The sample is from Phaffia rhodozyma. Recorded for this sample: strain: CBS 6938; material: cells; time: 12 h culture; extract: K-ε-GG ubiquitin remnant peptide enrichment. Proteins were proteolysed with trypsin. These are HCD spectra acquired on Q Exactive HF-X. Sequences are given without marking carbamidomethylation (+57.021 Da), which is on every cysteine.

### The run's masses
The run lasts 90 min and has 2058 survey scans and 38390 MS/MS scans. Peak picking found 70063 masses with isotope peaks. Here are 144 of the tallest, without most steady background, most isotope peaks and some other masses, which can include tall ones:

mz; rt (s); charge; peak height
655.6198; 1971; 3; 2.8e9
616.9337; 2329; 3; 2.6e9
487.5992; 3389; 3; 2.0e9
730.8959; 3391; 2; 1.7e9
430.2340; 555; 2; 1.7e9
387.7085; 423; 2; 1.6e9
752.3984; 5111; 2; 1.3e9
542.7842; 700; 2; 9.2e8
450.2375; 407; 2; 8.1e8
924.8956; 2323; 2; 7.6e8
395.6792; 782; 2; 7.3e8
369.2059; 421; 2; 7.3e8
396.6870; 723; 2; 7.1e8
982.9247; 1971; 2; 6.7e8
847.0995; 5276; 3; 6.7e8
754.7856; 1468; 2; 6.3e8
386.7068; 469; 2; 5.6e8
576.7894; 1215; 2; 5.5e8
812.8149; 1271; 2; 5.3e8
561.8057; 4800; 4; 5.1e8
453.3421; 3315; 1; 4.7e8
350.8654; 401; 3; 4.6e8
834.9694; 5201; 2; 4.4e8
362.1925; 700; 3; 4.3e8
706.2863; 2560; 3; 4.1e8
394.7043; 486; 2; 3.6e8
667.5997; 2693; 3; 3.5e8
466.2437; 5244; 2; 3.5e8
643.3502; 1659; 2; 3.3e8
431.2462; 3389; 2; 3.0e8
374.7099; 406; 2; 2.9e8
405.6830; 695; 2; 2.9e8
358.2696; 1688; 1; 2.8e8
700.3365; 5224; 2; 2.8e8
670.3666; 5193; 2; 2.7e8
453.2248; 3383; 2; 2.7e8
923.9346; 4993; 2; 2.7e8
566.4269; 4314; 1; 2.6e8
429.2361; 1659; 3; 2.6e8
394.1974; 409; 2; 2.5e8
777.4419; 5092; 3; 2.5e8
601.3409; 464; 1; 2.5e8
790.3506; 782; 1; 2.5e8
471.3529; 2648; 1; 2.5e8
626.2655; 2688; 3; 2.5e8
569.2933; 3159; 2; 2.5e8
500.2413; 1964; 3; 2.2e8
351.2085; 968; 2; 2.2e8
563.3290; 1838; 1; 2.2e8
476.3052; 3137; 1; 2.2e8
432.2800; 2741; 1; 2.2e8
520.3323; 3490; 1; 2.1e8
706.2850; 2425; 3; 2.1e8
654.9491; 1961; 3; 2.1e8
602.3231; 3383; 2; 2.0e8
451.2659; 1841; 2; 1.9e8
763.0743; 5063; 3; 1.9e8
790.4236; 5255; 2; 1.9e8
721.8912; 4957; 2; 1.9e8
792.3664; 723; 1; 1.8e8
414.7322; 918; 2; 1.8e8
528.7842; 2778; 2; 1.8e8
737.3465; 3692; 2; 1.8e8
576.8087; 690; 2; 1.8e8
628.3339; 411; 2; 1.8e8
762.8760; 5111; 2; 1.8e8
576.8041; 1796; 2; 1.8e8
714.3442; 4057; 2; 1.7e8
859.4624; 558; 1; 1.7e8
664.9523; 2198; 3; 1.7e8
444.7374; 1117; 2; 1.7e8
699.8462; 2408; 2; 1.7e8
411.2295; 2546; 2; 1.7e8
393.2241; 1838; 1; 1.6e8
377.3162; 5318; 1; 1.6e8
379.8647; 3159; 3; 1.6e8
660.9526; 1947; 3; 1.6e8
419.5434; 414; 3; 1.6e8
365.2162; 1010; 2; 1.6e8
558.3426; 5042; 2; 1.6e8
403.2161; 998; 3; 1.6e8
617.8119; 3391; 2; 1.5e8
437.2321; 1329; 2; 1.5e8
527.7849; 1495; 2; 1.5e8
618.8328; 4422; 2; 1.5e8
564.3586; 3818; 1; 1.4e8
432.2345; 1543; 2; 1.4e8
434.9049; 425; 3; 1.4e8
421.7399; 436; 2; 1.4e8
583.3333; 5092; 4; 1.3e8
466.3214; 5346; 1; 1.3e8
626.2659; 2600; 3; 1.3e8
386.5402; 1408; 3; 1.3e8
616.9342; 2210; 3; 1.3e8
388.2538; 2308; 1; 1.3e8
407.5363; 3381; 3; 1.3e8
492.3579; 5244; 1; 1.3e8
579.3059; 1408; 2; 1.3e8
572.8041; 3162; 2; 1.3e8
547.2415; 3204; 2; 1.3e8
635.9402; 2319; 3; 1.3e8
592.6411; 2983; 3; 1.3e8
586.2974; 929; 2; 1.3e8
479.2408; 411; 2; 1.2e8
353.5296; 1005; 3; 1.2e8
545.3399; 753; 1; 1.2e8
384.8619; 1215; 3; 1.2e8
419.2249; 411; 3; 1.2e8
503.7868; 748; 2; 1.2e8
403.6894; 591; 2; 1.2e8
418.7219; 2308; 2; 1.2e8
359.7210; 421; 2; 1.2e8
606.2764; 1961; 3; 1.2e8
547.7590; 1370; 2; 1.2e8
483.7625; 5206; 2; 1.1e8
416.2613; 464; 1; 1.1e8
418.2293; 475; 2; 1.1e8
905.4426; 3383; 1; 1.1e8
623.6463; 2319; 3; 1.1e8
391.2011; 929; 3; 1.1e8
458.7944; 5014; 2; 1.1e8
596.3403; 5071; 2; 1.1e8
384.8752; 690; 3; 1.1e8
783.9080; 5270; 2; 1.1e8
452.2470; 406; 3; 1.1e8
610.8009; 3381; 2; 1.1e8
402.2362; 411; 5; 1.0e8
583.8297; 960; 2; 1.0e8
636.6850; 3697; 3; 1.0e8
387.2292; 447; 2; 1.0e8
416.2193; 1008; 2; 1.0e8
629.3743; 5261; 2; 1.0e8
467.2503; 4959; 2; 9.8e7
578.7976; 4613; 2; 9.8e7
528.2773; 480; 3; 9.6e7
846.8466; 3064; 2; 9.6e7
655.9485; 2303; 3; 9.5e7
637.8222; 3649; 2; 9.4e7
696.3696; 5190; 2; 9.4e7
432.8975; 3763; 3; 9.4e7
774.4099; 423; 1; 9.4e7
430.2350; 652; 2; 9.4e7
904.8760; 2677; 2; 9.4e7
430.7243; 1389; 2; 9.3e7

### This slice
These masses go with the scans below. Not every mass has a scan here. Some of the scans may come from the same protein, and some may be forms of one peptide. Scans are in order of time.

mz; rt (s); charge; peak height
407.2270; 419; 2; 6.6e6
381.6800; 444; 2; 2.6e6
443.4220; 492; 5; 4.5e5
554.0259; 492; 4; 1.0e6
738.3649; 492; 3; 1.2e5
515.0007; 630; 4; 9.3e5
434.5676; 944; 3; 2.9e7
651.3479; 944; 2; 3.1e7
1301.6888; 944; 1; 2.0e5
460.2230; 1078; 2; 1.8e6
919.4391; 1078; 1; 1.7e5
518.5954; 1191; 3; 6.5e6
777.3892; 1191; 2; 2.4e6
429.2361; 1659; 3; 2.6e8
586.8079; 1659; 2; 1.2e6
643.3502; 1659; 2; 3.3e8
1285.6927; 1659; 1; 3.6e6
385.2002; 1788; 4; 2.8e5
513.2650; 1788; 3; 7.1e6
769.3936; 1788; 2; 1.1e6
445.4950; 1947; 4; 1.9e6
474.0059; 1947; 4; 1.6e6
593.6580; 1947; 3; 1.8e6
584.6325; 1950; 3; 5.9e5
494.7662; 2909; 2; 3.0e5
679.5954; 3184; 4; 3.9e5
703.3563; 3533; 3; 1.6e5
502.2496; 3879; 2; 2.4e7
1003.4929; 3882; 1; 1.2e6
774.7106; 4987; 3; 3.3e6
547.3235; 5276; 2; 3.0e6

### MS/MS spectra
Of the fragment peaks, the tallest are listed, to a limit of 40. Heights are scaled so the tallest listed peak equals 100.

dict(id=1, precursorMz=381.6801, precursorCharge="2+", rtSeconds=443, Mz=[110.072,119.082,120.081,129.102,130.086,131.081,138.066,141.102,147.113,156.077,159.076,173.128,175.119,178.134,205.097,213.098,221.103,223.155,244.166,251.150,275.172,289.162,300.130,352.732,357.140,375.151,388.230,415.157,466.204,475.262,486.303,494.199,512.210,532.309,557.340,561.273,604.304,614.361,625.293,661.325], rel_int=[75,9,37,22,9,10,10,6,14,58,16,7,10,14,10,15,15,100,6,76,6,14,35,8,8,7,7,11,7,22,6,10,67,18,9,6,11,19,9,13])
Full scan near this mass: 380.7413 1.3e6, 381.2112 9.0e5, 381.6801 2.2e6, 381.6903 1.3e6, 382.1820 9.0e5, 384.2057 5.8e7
Best match: HLPDSGH (99%)
Protein: Hexose transport-related protein (A0A0F7SE42, Phaffia rhodozyma)
Peak annotations:
223.155,a2
251.150,b2
110.072,imm H
512.210,y5
156.077,y1
300.130,y3
213.098,y2
415.157,y4
138.066,y1-H2O
494.199,y5-H2O
625.293,y6
357.140,internal-PDSG

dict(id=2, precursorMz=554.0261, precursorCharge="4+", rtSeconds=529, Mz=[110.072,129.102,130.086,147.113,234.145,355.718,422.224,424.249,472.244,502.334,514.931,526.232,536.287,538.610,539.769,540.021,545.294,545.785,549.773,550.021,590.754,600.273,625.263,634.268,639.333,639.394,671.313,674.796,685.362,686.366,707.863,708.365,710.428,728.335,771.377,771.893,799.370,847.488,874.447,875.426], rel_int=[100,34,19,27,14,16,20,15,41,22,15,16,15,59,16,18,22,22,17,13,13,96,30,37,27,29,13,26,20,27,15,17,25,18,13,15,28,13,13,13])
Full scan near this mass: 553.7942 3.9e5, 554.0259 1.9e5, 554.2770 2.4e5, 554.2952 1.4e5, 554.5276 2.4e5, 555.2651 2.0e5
Best match: RAEQDAGAHDESVHAHK[+114.0429]LK (99%)
Protein: Hexose transport-related protein (A0A0F7SE42, Phaffia rhodozyma)
Peak annotations:
110.072,imm H
600.273,b5
538.610,y14³⁺
472.244,y11³⁺
634.268,b12²⁺
129.102,y1-H2O
625.263,b12-H2O²⁺
639.394,y4
799.370,b8
639.333,y10²⁺
147.113,y1
674.796,b13-H2O²⁺
710.428,y5
502.334,y3
130.086,y1-NH3
728.335,b7
549.773,precursor-NH3⁴⁺
708.365,y11²⁺ M+1
355.718,y5²⁺
526.232,b10²⁺
514.931,y13³⁺
771.893,y13²⁺
424.249,y6²⁺
707.863,y11²⁺
671.313,b6
771.377,a8
590.754,b11²⁺
847.488,y6
550.021,precursor-NH3⁴⁺ M+1

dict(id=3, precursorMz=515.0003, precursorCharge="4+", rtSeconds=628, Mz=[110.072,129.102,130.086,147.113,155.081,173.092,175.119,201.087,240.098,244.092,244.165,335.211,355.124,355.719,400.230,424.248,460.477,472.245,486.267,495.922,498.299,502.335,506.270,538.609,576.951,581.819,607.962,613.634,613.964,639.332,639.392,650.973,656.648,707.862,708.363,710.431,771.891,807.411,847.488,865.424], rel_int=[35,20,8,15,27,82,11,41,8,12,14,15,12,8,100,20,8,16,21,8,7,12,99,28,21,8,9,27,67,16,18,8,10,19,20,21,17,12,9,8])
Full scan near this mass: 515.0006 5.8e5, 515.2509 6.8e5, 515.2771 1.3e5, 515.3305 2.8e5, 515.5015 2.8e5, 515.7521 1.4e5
Compared with scan 2, this peptide measures about 156.10 Da lighter. The peaks in common include that scan's y5²⁺, y6, y6²⁺, y10²⁺, y11²⁺, y11³⁺, y13²⁺ and y14³⁺.
Best match: AEQDAGAHDESVHAHK[+114.0429]LK (99%)
Protein: Hexose transport-related protein (A0A0F7SE42, Phaffia rhodozyma)
Peak annotations:
173.092,a2
201.087,b2
110.072,imm H
538.609,y14³⁺
576.951,y15³⁺
710.431,y5
424.248,y6²⁺
129.102,y1-H2O
708.363,y11²⁺ M+1
707.862,y11²⁺
639.392,y4
771.891,y13²⁺
472.245,y11³⁺
639.332,y10²⁺
147.113,y1
244.092,internal-QD
502.335,y3
807.411,y14²⁺
847.488,y6
130.086,y1-NH3
495.922,y12³⁺
581.819,y9²⁺
355.719,y5²⁺

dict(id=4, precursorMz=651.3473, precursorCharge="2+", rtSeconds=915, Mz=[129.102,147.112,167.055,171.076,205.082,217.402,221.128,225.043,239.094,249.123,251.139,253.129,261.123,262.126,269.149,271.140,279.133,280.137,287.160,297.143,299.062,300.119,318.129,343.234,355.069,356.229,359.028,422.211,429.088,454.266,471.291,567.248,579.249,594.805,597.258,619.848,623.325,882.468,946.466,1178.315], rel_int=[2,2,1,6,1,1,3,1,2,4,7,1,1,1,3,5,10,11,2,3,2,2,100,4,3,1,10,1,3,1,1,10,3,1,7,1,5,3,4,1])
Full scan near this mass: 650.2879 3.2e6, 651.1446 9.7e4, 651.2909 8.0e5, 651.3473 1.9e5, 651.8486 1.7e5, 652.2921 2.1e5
Best match: LK[+114.0429]NM[+15.9949]VDQPVK (90%)
Protein: Hexose transport-related protein (A0A0F7SE42, Phaffia rhodozyma)
Peak annotations:
946.466,y8
343.234,y3
882.468,y8-CH4SO
129.102,y1-H2O
147.112,y1
356.229,b2
454.266,y4-NH3
594.805,y9²⁺
471.291,y4

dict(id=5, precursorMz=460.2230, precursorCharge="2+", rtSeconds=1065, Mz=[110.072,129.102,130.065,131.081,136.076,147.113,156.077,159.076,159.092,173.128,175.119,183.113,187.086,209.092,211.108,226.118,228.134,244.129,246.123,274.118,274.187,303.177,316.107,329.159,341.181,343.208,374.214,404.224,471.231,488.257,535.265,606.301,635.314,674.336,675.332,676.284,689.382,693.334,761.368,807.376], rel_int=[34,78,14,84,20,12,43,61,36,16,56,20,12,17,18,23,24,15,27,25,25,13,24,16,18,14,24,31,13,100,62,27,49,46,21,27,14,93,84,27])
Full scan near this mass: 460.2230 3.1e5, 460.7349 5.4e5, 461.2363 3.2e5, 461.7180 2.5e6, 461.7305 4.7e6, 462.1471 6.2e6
Best match: SASWNAQR (99%)
Protein: Hexose transport-related protein (A0A0F7SE42, Phaffia rhodozyma)
Peak annotations:
488.257,y4
131.081,a2
761.368,y6
159.076,b2
175.119,y1
674.336,y5
159.092,imm W
374.214,y3
329.159,y5-NH3²⁺
303.177,y2
471.231,y4-NH3
Likely co-fragmented peptide: LNSAMSAAR (2+), giving b2 228.134, y4 404.224, y5 535.265, y6 606.301, y7 693.334, y8 807.376

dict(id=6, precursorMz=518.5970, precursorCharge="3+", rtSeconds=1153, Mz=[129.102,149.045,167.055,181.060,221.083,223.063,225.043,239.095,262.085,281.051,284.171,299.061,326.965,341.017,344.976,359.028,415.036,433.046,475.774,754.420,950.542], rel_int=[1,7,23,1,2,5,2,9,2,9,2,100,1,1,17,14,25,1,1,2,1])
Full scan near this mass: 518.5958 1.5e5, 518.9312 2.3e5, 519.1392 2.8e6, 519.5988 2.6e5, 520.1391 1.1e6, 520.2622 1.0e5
Best match: NM[+15.9949]VDQPVK[+114.0429]IDHK (90%)
Protein: Hexose transport-related protein (A0A0F7SE42, Phaffia rhodozyma)
Peak annotations:
262.085,b2
754.420,y5
284.171,y2
475.774,y7²⁺
950.542,y7
129.102,y1-H2O

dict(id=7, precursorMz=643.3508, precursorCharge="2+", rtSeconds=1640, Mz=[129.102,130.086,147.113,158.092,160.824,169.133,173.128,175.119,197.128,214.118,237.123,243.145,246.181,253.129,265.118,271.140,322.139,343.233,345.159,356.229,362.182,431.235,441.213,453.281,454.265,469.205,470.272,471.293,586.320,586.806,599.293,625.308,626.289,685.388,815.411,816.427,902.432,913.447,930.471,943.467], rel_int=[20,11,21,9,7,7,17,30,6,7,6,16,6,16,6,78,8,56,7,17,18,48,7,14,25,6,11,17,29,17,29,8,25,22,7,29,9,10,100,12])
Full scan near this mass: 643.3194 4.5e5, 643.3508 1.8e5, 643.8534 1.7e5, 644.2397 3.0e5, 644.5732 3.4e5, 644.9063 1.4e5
Relative to scan 4, the neutral mass is about 15.99 Da lighter. Recurring here: that scan's b2, y1, y3 and y4. Moved by the same mass, divided by the ion's charge: that scan's y8 to 930.471, y9²⁺ to 586.806.
Best match: LK[+114.0429]NMVDQPVK (99%)
Protein: Hexose transport-related protein (A0A0F7SE42, Phaffia rhodozyma)
Peak annotations:
930.471,y8
343.233,y3
586.320,y5
816.427,y7
454.265,y4-NH3
685.388,y6
147.113,y1
129.102,y1-H2O
356.229,b2
586.806,y9²⁺
471.293,y4
453.281,y4-H2O
943.467,b7
470.272,b3
130.086,y1-NH3
913.447,y8-NH3
345.159,internal-NMV
815.411,b6
169.133,internal-PV-CO
246.181,y2
197.128,internal-PV

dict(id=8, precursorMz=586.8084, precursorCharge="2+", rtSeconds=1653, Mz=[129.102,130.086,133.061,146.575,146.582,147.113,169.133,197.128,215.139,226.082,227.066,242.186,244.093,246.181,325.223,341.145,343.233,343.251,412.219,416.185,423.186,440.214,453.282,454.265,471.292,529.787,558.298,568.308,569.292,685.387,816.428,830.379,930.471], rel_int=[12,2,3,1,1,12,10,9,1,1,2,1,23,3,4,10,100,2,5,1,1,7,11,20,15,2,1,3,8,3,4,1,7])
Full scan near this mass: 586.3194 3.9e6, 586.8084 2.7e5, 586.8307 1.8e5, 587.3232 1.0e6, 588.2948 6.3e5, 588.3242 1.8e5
Compared with scan 7, the neutral mass is about 113.08 Da lighter. The two peak together, so the shorter may have broken off the longer in the ion source. Recurring here: scan 7's y1, y2, y3, y4, y6, y7 and y8. Shifted by that mass: scan 7's b7 to 830.379 (b6 here).
Best match: K[+114.0429]NMVDQPVK (99%)
Protein: Hexose transport-related protein (A0A0F7SE42, Phaffia rhodozyma)
Peak annotations:
343.233,y3
244.093,internal-DQ
454.265,y4-NH3
471.292,y4
147.113,y1
129.102,y1-H2O
453.282,y4-H2O
169.133,internal-PV-CO
341.145,internal-DQP
197.128,internal-PV
569.292,b4-H2O
440.214,internal-VDQP
930.471,y8
325.223,y3-H2O
816.428,y7
568.308,y5-H2O
246.181,y2
685.387,y6
130.086,y1-NH3
830.379,b6

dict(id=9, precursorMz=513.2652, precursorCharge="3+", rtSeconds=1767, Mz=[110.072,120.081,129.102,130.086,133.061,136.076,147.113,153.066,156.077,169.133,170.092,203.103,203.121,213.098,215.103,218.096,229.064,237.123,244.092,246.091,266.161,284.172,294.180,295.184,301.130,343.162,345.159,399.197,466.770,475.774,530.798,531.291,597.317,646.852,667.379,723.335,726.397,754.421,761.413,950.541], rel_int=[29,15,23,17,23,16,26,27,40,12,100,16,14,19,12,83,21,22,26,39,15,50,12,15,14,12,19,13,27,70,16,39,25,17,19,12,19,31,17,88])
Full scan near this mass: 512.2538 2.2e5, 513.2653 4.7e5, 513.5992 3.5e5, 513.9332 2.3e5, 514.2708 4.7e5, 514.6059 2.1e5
Compared with scan 6, this peptide measures about 16.00 Da lighter. Shared peaks include that scan's y2, y5, y7 and y7²⁺. Shifted by that mass: scan 6's b2 to 246.091.
Best match: NMVDQPVK[+114.0429]IDHK (99%)
Protein: Hexose transport-related protein (A0A0F7SE42, Phaffia rhodozyma)
Peak annotations:
950.541,y7
218.096,a2
475.774,y7²⁺
284.172,y2
531.291,y8-NH3²⁺
246.091,b2
754.421,y5
110.072,imm H
466.770,y7-H2O²⁺
147.113,y1
244.092,internal-DQ
597.317,y9²⁺
129.102,y1-H2O
229.064,b2-NH3
345.159,b3
667.379,internal-PVK[+114.0429]ID
130.086,y1-NH3
646.852,y10²⁺
530.798,y8-H2O²⁺
266.161,y2-H2O
399.197,y3
215.103,internal-VD
343.162,internal-VDQ

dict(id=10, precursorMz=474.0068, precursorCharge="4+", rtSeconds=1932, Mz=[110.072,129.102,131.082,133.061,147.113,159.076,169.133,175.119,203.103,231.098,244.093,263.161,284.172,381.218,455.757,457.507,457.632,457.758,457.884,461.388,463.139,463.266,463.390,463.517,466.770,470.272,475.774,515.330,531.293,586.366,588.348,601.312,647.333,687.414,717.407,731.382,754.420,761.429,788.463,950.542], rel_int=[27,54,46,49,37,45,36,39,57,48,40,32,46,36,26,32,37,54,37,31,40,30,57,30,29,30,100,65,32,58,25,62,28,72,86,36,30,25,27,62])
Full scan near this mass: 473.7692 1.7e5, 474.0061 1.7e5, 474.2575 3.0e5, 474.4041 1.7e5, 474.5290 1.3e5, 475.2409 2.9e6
Best match: LK[+114.0429]NMVDQPVK[+114.0429]IDHK (35%); or another sequence or form (65%)
Protein: Hexose transport-related protein (A0A0F7SE42, Phaffia rhodozyma), if the peptide is right
Peak annotations:
475.774,y7²⁺
601.312,b4
950.542,y7
129.102,y1-H2O
284.172,y2
147.113,y1
531.293,y8-NH3²⁺
470.272,b3
754.420,y5
466.770,y7-H2O²⁺
110.072,imm H

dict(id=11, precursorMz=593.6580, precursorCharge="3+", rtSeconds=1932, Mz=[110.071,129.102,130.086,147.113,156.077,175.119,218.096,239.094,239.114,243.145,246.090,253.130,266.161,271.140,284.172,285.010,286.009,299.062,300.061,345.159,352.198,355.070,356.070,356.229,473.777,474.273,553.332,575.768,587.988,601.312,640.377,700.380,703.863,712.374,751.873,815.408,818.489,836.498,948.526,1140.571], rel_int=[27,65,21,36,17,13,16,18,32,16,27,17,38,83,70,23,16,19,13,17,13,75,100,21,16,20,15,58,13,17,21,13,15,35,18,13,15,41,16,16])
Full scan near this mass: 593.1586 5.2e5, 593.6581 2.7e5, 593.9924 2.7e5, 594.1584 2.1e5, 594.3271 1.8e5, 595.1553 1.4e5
Compared with scan 9, the neutral mass is about 241.18 Da heavier. Shared peaks include that scan's y1 and y2. Moved by the same mass: that scan's y3 to 640.377 (y5 here).
Best match: LK[+114.0429]NMVDQPVKIDHK (99%)
Protein: Hexose transport-related protein (A0A0F7SE42, Phaffia rhodozyma)
Peak annotations:
284.172,y2
129.102,y1-H2O
836.498,y7
266.161,y2-H2O
147.113,y1
712.374,y12²⁺
110.071,imm H
640.377,y5
130.086,y1-NH3
356.229,b2
474.273,y8-NH3²⁺
601.312,b4
345.159,internal-NMV
473.777,y8-H2O²⁺
703.863,y12-NH3²⁺
553.332,internal-PVKID
818.489,y7-H2O
700.380,b5
815.408,b6

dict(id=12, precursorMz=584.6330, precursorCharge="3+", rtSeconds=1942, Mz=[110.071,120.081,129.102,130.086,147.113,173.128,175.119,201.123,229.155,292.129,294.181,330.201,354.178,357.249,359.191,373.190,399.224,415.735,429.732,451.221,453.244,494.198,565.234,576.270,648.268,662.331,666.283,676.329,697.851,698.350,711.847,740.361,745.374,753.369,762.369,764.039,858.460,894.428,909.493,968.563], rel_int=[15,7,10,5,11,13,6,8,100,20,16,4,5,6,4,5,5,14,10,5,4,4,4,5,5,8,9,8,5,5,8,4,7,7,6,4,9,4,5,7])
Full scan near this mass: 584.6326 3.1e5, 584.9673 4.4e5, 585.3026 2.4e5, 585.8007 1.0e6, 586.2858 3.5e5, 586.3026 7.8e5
Best match: IDHK[+114.0429]HLPDSGHATPL (70%); or another sequence or form (30%)
Protein: Hexose transport-related protein (A0A0F7SE42, Phaffia rhodozyma), if the peptide is right
Peak annotations:
229.155,y2
110.071,imm H
429.732,b6²⁺
858.460,b6
201.123,a2
676.329,b11²⁺
711.847,b12²⁺
745.374,b5
753.369,b13-H2O²⁺
762.369,b13²⁺
373.190,b5²⁺
894.428,y9
494.198,internal-PDSGH
565.234,internal-PDSGHA
330.201,y3

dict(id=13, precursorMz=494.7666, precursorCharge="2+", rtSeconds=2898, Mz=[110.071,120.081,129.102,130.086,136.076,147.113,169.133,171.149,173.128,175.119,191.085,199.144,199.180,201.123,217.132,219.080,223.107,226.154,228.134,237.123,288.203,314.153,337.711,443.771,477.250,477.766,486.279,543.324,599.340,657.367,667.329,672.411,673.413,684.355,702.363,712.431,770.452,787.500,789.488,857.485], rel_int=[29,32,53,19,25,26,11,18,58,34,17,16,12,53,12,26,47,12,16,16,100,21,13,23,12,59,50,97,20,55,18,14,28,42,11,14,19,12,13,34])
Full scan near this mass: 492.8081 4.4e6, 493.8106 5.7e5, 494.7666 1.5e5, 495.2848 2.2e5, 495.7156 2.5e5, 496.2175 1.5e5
Best match: MSINPSLAR (99%)
Protein: Ribosome biogenesis protein RLP24 (A0A0F7SHN6, Phaffia rhodozyma)
Peak annotations:
543.324,y5
657.367,y6
175.119,y1
857.485,y8
219.080,b2
314.153,b3-H2O
770.452,y7
191.085,a2

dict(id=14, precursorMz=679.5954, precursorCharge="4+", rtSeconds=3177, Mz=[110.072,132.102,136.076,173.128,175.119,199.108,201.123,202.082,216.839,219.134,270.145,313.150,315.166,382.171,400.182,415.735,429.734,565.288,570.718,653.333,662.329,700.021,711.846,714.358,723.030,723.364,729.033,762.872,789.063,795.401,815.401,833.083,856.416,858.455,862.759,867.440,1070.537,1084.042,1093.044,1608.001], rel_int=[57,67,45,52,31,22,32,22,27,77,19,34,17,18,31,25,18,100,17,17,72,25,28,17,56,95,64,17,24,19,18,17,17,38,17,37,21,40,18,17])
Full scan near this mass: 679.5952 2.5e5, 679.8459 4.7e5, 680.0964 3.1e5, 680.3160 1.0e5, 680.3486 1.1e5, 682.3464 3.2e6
Best match: IDHK[+114.0429]HLPDSGHATPLHNLSPTNSI (90%)
Protein: Hexose transport-related protein (A0A0F7SE42, Phaffia rhodozyma)
Peak annotations:
219.134,y2
662.329,b17³⁺
132.102,y1
729.033,b19³⁺
110.072,imm H
1084.042,b19-H2O²⁺
858.455,b6
867.440,b15²⁺
313.150,internal-PTN
201.123,a2
400.182,internal-SPTN
711.846,b12²⁺
700.021,b18³⁺
199.108,internal-TP
202.082,internal-NS
1070.537,b8
270.145,internal-ATP
1093.044,b19²⁺
429.734,b6²⁺
315.166,y3-H2O
833.083,b22³⁺

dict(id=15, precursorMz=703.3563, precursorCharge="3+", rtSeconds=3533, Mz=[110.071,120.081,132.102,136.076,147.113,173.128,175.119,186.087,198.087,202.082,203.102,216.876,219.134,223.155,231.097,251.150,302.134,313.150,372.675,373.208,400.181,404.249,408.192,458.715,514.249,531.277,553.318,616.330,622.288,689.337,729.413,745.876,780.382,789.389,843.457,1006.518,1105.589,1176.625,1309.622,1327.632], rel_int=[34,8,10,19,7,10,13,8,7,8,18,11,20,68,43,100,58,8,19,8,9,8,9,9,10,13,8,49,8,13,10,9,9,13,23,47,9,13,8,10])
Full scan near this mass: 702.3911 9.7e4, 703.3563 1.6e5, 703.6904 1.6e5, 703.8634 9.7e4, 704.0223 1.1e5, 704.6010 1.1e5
Relative to scan 14, this peptide measures about 607.31 Da lighter. Shared peaks include scan 14's y1 and y2. Moved by the same mass, divided by the ion's charge: scan 14's b6 to 251.150 (b2 here), b12²⁺ to 408.192 (b8²⁺ here), b19²⁺ to 789.389 (b15²⁺ here).
Best match: HLPDSGHATPLHNLSPTNSI (90%)
Protein: Hexose transport-related protein (A0A0F7SE42, Phaffia rhodozyma)
Peak annotations:
251.150,b2
223.155,a2
110.071,imm H
219.134,y2
372.675,b7²⁺
531.277,y5
689.337,b13²⁺
789.389,b15²⁺
132.102,y1
514.249,y5-NH3
780.382,b15-H2O²⁺
745.876,b14²⁺
458.715,b9²⁺
408.192,b8²⁺
400.181,internal-SPTN
202.082,internal-NS
313.150,internal-PTN

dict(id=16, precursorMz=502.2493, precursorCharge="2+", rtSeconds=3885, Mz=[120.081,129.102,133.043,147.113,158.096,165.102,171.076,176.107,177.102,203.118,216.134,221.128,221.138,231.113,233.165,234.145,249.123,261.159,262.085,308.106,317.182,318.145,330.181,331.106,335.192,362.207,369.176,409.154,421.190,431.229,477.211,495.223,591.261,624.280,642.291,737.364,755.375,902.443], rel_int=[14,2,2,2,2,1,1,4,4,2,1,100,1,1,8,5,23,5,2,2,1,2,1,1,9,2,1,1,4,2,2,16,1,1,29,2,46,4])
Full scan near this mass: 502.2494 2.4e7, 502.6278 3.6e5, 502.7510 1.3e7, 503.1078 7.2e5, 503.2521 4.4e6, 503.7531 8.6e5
Best match: TFLFCTSK (99%)
Protein: Ribosome biogenesis protein RLP24 (A0A0F7SHN6, Phaffia rhodozyma)
Peak annotations:
221.128,a2
755.375,y6
642.291,y5
249.123,b2
495.223,y4
120.081,imm F
335.192,y3
233.165,internal-FL-CO
261.159,internal-FL
234.145,y2
421.190,internal-LFC
902.443,y7
308.106,internal-FC
133.043,imm C(cam)
147.113,y1
129.102,y1-H2O
737.364,y6-H2O
362.207,b3
262.085,internal-CT
477.211,y4-H2O
317.182,y3-H2O
624.280,y5-H2O
231.113,b2-H2O
216.134,y2-H2O
409.154,internal-FCT

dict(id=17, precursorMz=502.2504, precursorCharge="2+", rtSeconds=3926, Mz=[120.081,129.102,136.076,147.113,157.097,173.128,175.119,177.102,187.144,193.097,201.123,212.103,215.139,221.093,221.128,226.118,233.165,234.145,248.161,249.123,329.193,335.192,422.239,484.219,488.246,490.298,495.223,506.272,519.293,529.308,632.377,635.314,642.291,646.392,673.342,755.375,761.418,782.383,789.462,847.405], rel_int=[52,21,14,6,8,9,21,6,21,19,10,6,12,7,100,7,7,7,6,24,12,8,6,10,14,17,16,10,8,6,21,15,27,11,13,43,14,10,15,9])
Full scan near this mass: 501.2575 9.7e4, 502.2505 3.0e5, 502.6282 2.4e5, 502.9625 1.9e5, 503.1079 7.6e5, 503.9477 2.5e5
Same precursor as scan 16. The peaks in common include scan 16's b2, y1, y2, y3, y4, y5 and y6.
Best match: TFLFCTSK (99%)
Protein: Ribosome biogenesis protein RLP24 (A0A0F7SHN6, Phaffia rhodozyma)
Peak annotations:
221.128,a2
120.081,imm F
755.375,y6
642.291,y5
249.123,b2
129.102,y1-H2O
495.223,y4
335.192,y3
234.145,y2
147.113,y1

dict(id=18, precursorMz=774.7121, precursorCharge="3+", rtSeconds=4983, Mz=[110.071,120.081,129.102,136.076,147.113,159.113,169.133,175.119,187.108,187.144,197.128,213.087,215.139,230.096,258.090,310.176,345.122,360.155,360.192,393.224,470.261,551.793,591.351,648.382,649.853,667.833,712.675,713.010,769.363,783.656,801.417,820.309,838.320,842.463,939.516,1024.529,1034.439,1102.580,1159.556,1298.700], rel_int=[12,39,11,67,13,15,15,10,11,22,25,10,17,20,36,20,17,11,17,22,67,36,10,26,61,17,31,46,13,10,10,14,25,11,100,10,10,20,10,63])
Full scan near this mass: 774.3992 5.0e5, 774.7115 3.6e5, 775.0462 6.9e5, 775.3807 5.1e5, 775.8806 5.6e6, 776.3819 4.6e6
Best match: VSPCSFCSVPVYPGHGVAFVR (99%)
Protein: Ribosome biogenesis protein RLP24 (A0A0F7SHN6, Phaffia rhodozyma)
Peak annotations:
939.516,y9
470.261,y9²⁺
136.076,imm Y
1298.700,y12
649.853,y12²⁺
713.010,y19³⁺ M+1
120.081,imm F
258.090,internal-PC
551.793,y10²⁺
712.675,y19³⁺
648.382,y6
838.320,b7
197.128,internal-VP
393.224,y7²⁺
230.096,internal-PC-CO
1102.580,y10
345.122,internal-SPC
360.192,internal-PVY
159.113,a2
169.133,internal-VP-CO
820.309,b7-H2O
110.071,imm H
187.108,b2
842.463,y8
175.119,y1

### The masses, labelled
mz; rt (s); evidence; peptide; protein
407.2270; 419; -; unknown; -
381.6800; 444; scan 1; HLPDSGH; Hexose transport-related protein (A0A0F7SE42)
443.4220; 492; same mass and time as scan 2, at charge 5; RAEQDAGAHDESVHAHK[+114.0429]LK; Hexose transport-related protein (A0A0F7SE42)
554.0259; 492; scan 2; RAEQDAGAHDESVHAHK[+114.0429]LK; Hexose transport-related protein (A0A0F7SE42)
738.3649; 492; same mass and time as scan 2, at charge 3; RAEQDAGAHDESVHAHK[+114.0429]LK; Hexose transport-related protein (A0A0F7SE42)
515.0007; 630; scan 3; AEQDAGAHDESVHAHK[+114.0429]LK; Hexose transport-related protein (A0A0F7SE42)
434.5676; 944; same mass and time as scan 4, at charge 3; LK[+114.0429]NM[+15.9949]VDQPVK; Hexose transport-related protein (A0A0F7SE42)
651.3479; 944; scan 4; LK[+114.0429]NM[+15.9949]VDQPVK; Hexose transport-related protein (A0A0F7SE42)
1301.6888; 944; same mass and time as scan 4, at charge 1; LK[+114.0429]NM[+15.9949]VDQPVK; Hexose transport-related protein (A0A0F7SE42)
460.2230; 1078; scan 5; SASWNAQR; Hexose transport-related protein (A0A0F7SE42)
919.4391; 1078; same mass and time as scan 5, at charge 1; SASWNAQR; Hexose transport-related protein (A0A0F7SE42)
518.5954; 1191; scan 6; NM[+15.9949]VDQPVK[+114.0429]IDHK; Hexose transport-related protein (A0A0F7SE42)
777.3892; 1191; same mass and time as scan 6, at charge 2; NM[+15.9949]VDQPVK[+114.0429]IDHK; Hexose transport-related protein (A0A0F7SE42)
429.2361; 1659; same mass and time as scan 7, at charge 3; LK[+114.0429]NMVDQPVK; Hexose transport-related protein (A0A0F7SE42)
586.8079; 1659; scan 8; K[+114.0429]NMVDQPVK; Hexose transport-related protein (A0A0F7SE42)
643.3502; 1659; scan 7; LK[+114.0429]NMVDQPVK; Hexose transport-related protein (A0A0F7SE42)
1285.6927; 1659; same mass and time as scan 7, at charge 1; LK[+114.0429]NMVDQPVK; Hexose transport-related protein (A0A0F7SE42)
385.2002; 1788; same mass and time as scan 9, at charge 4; NMVDQPVK[+114.0429]IDHK; Hexose transport-related protein (A0A0F7SE42)
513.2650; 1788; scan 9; NMVDQPVK[+114.0429]IDHK; Hexose transport-related protein (A0A0F7SE42)
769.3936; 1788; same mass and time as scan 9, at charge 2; NMVDQPVK[+114.0429]IDHK; Hexose transport-related protein (A0A0F7SE42)
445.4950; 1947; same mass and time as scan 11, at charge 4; LK[+114.0429]NMVDQPVKIDHK; Hexose transport-related protein (A0A0F7SE42)
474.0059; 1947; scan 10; LK[+114.0429]NMVDQPVK[+114.0429]IDHK (only a guess); Hexose transport-related protein (A0A0F7SE42), if the peptide is right
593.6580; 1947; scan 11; LK[+114.0429]NMVDQPVKIDHK; Hexose transport-related protein (A0A0F7SE42)
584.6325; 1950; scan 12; IDHK[+114.0429]HLPDSGHATPL (uncertain); Hexose transport-related protein (A0A0F7SE42), if the peptide is right
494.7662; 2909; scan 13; MSINPSLAR; Ribosome biogenesis protein RLP24 (A0A0F7SHN6)
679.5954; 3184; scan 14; IDHK[+114.0429]HLPDSGHATPLHNLSPTNSI; Hexose transport-related protein (A0A0F7SE42)
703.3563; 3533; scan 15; HLPDSGHATPLHNLSPTNSI; Hexose transport-related protein (A0A0F7SE42)
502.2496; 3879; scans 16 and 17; TFLFCTSK; Ribosome biogenesis protein RLP24 (A0A0F7SHN6)
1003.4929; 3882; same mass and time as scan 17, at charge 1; TFLFCTSK; Ribosome biogenesis protein RLP24 (A0A0F7SHN6)
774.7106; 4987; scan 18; VSPCSFCSVPVYPGHGVAFVR; Ribosome biogenesis protein RLP24 (A0A0F7SHN6)
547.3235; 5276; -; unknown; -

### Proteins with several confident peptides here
- Scans 1, 2, 3, 4, 5, 6, 7, 8, 9, 11, 14 and 15: 10 peptides of Hexose transport-related protein (A0A0F7SE42, Phaffia rhodozyma). These scans cover residues 474-532 of its 532 residues. Scans 10 and 12 may belong here too.
- Scans 13, 16, 17 and 18: 3 peptides of Ribosome biogenesis protein RLP24 (A0A0F7SHN6, Phaffia rhodozyma). These scans cover residues 3-23, 28-35 and 112-120 of its 196 residues.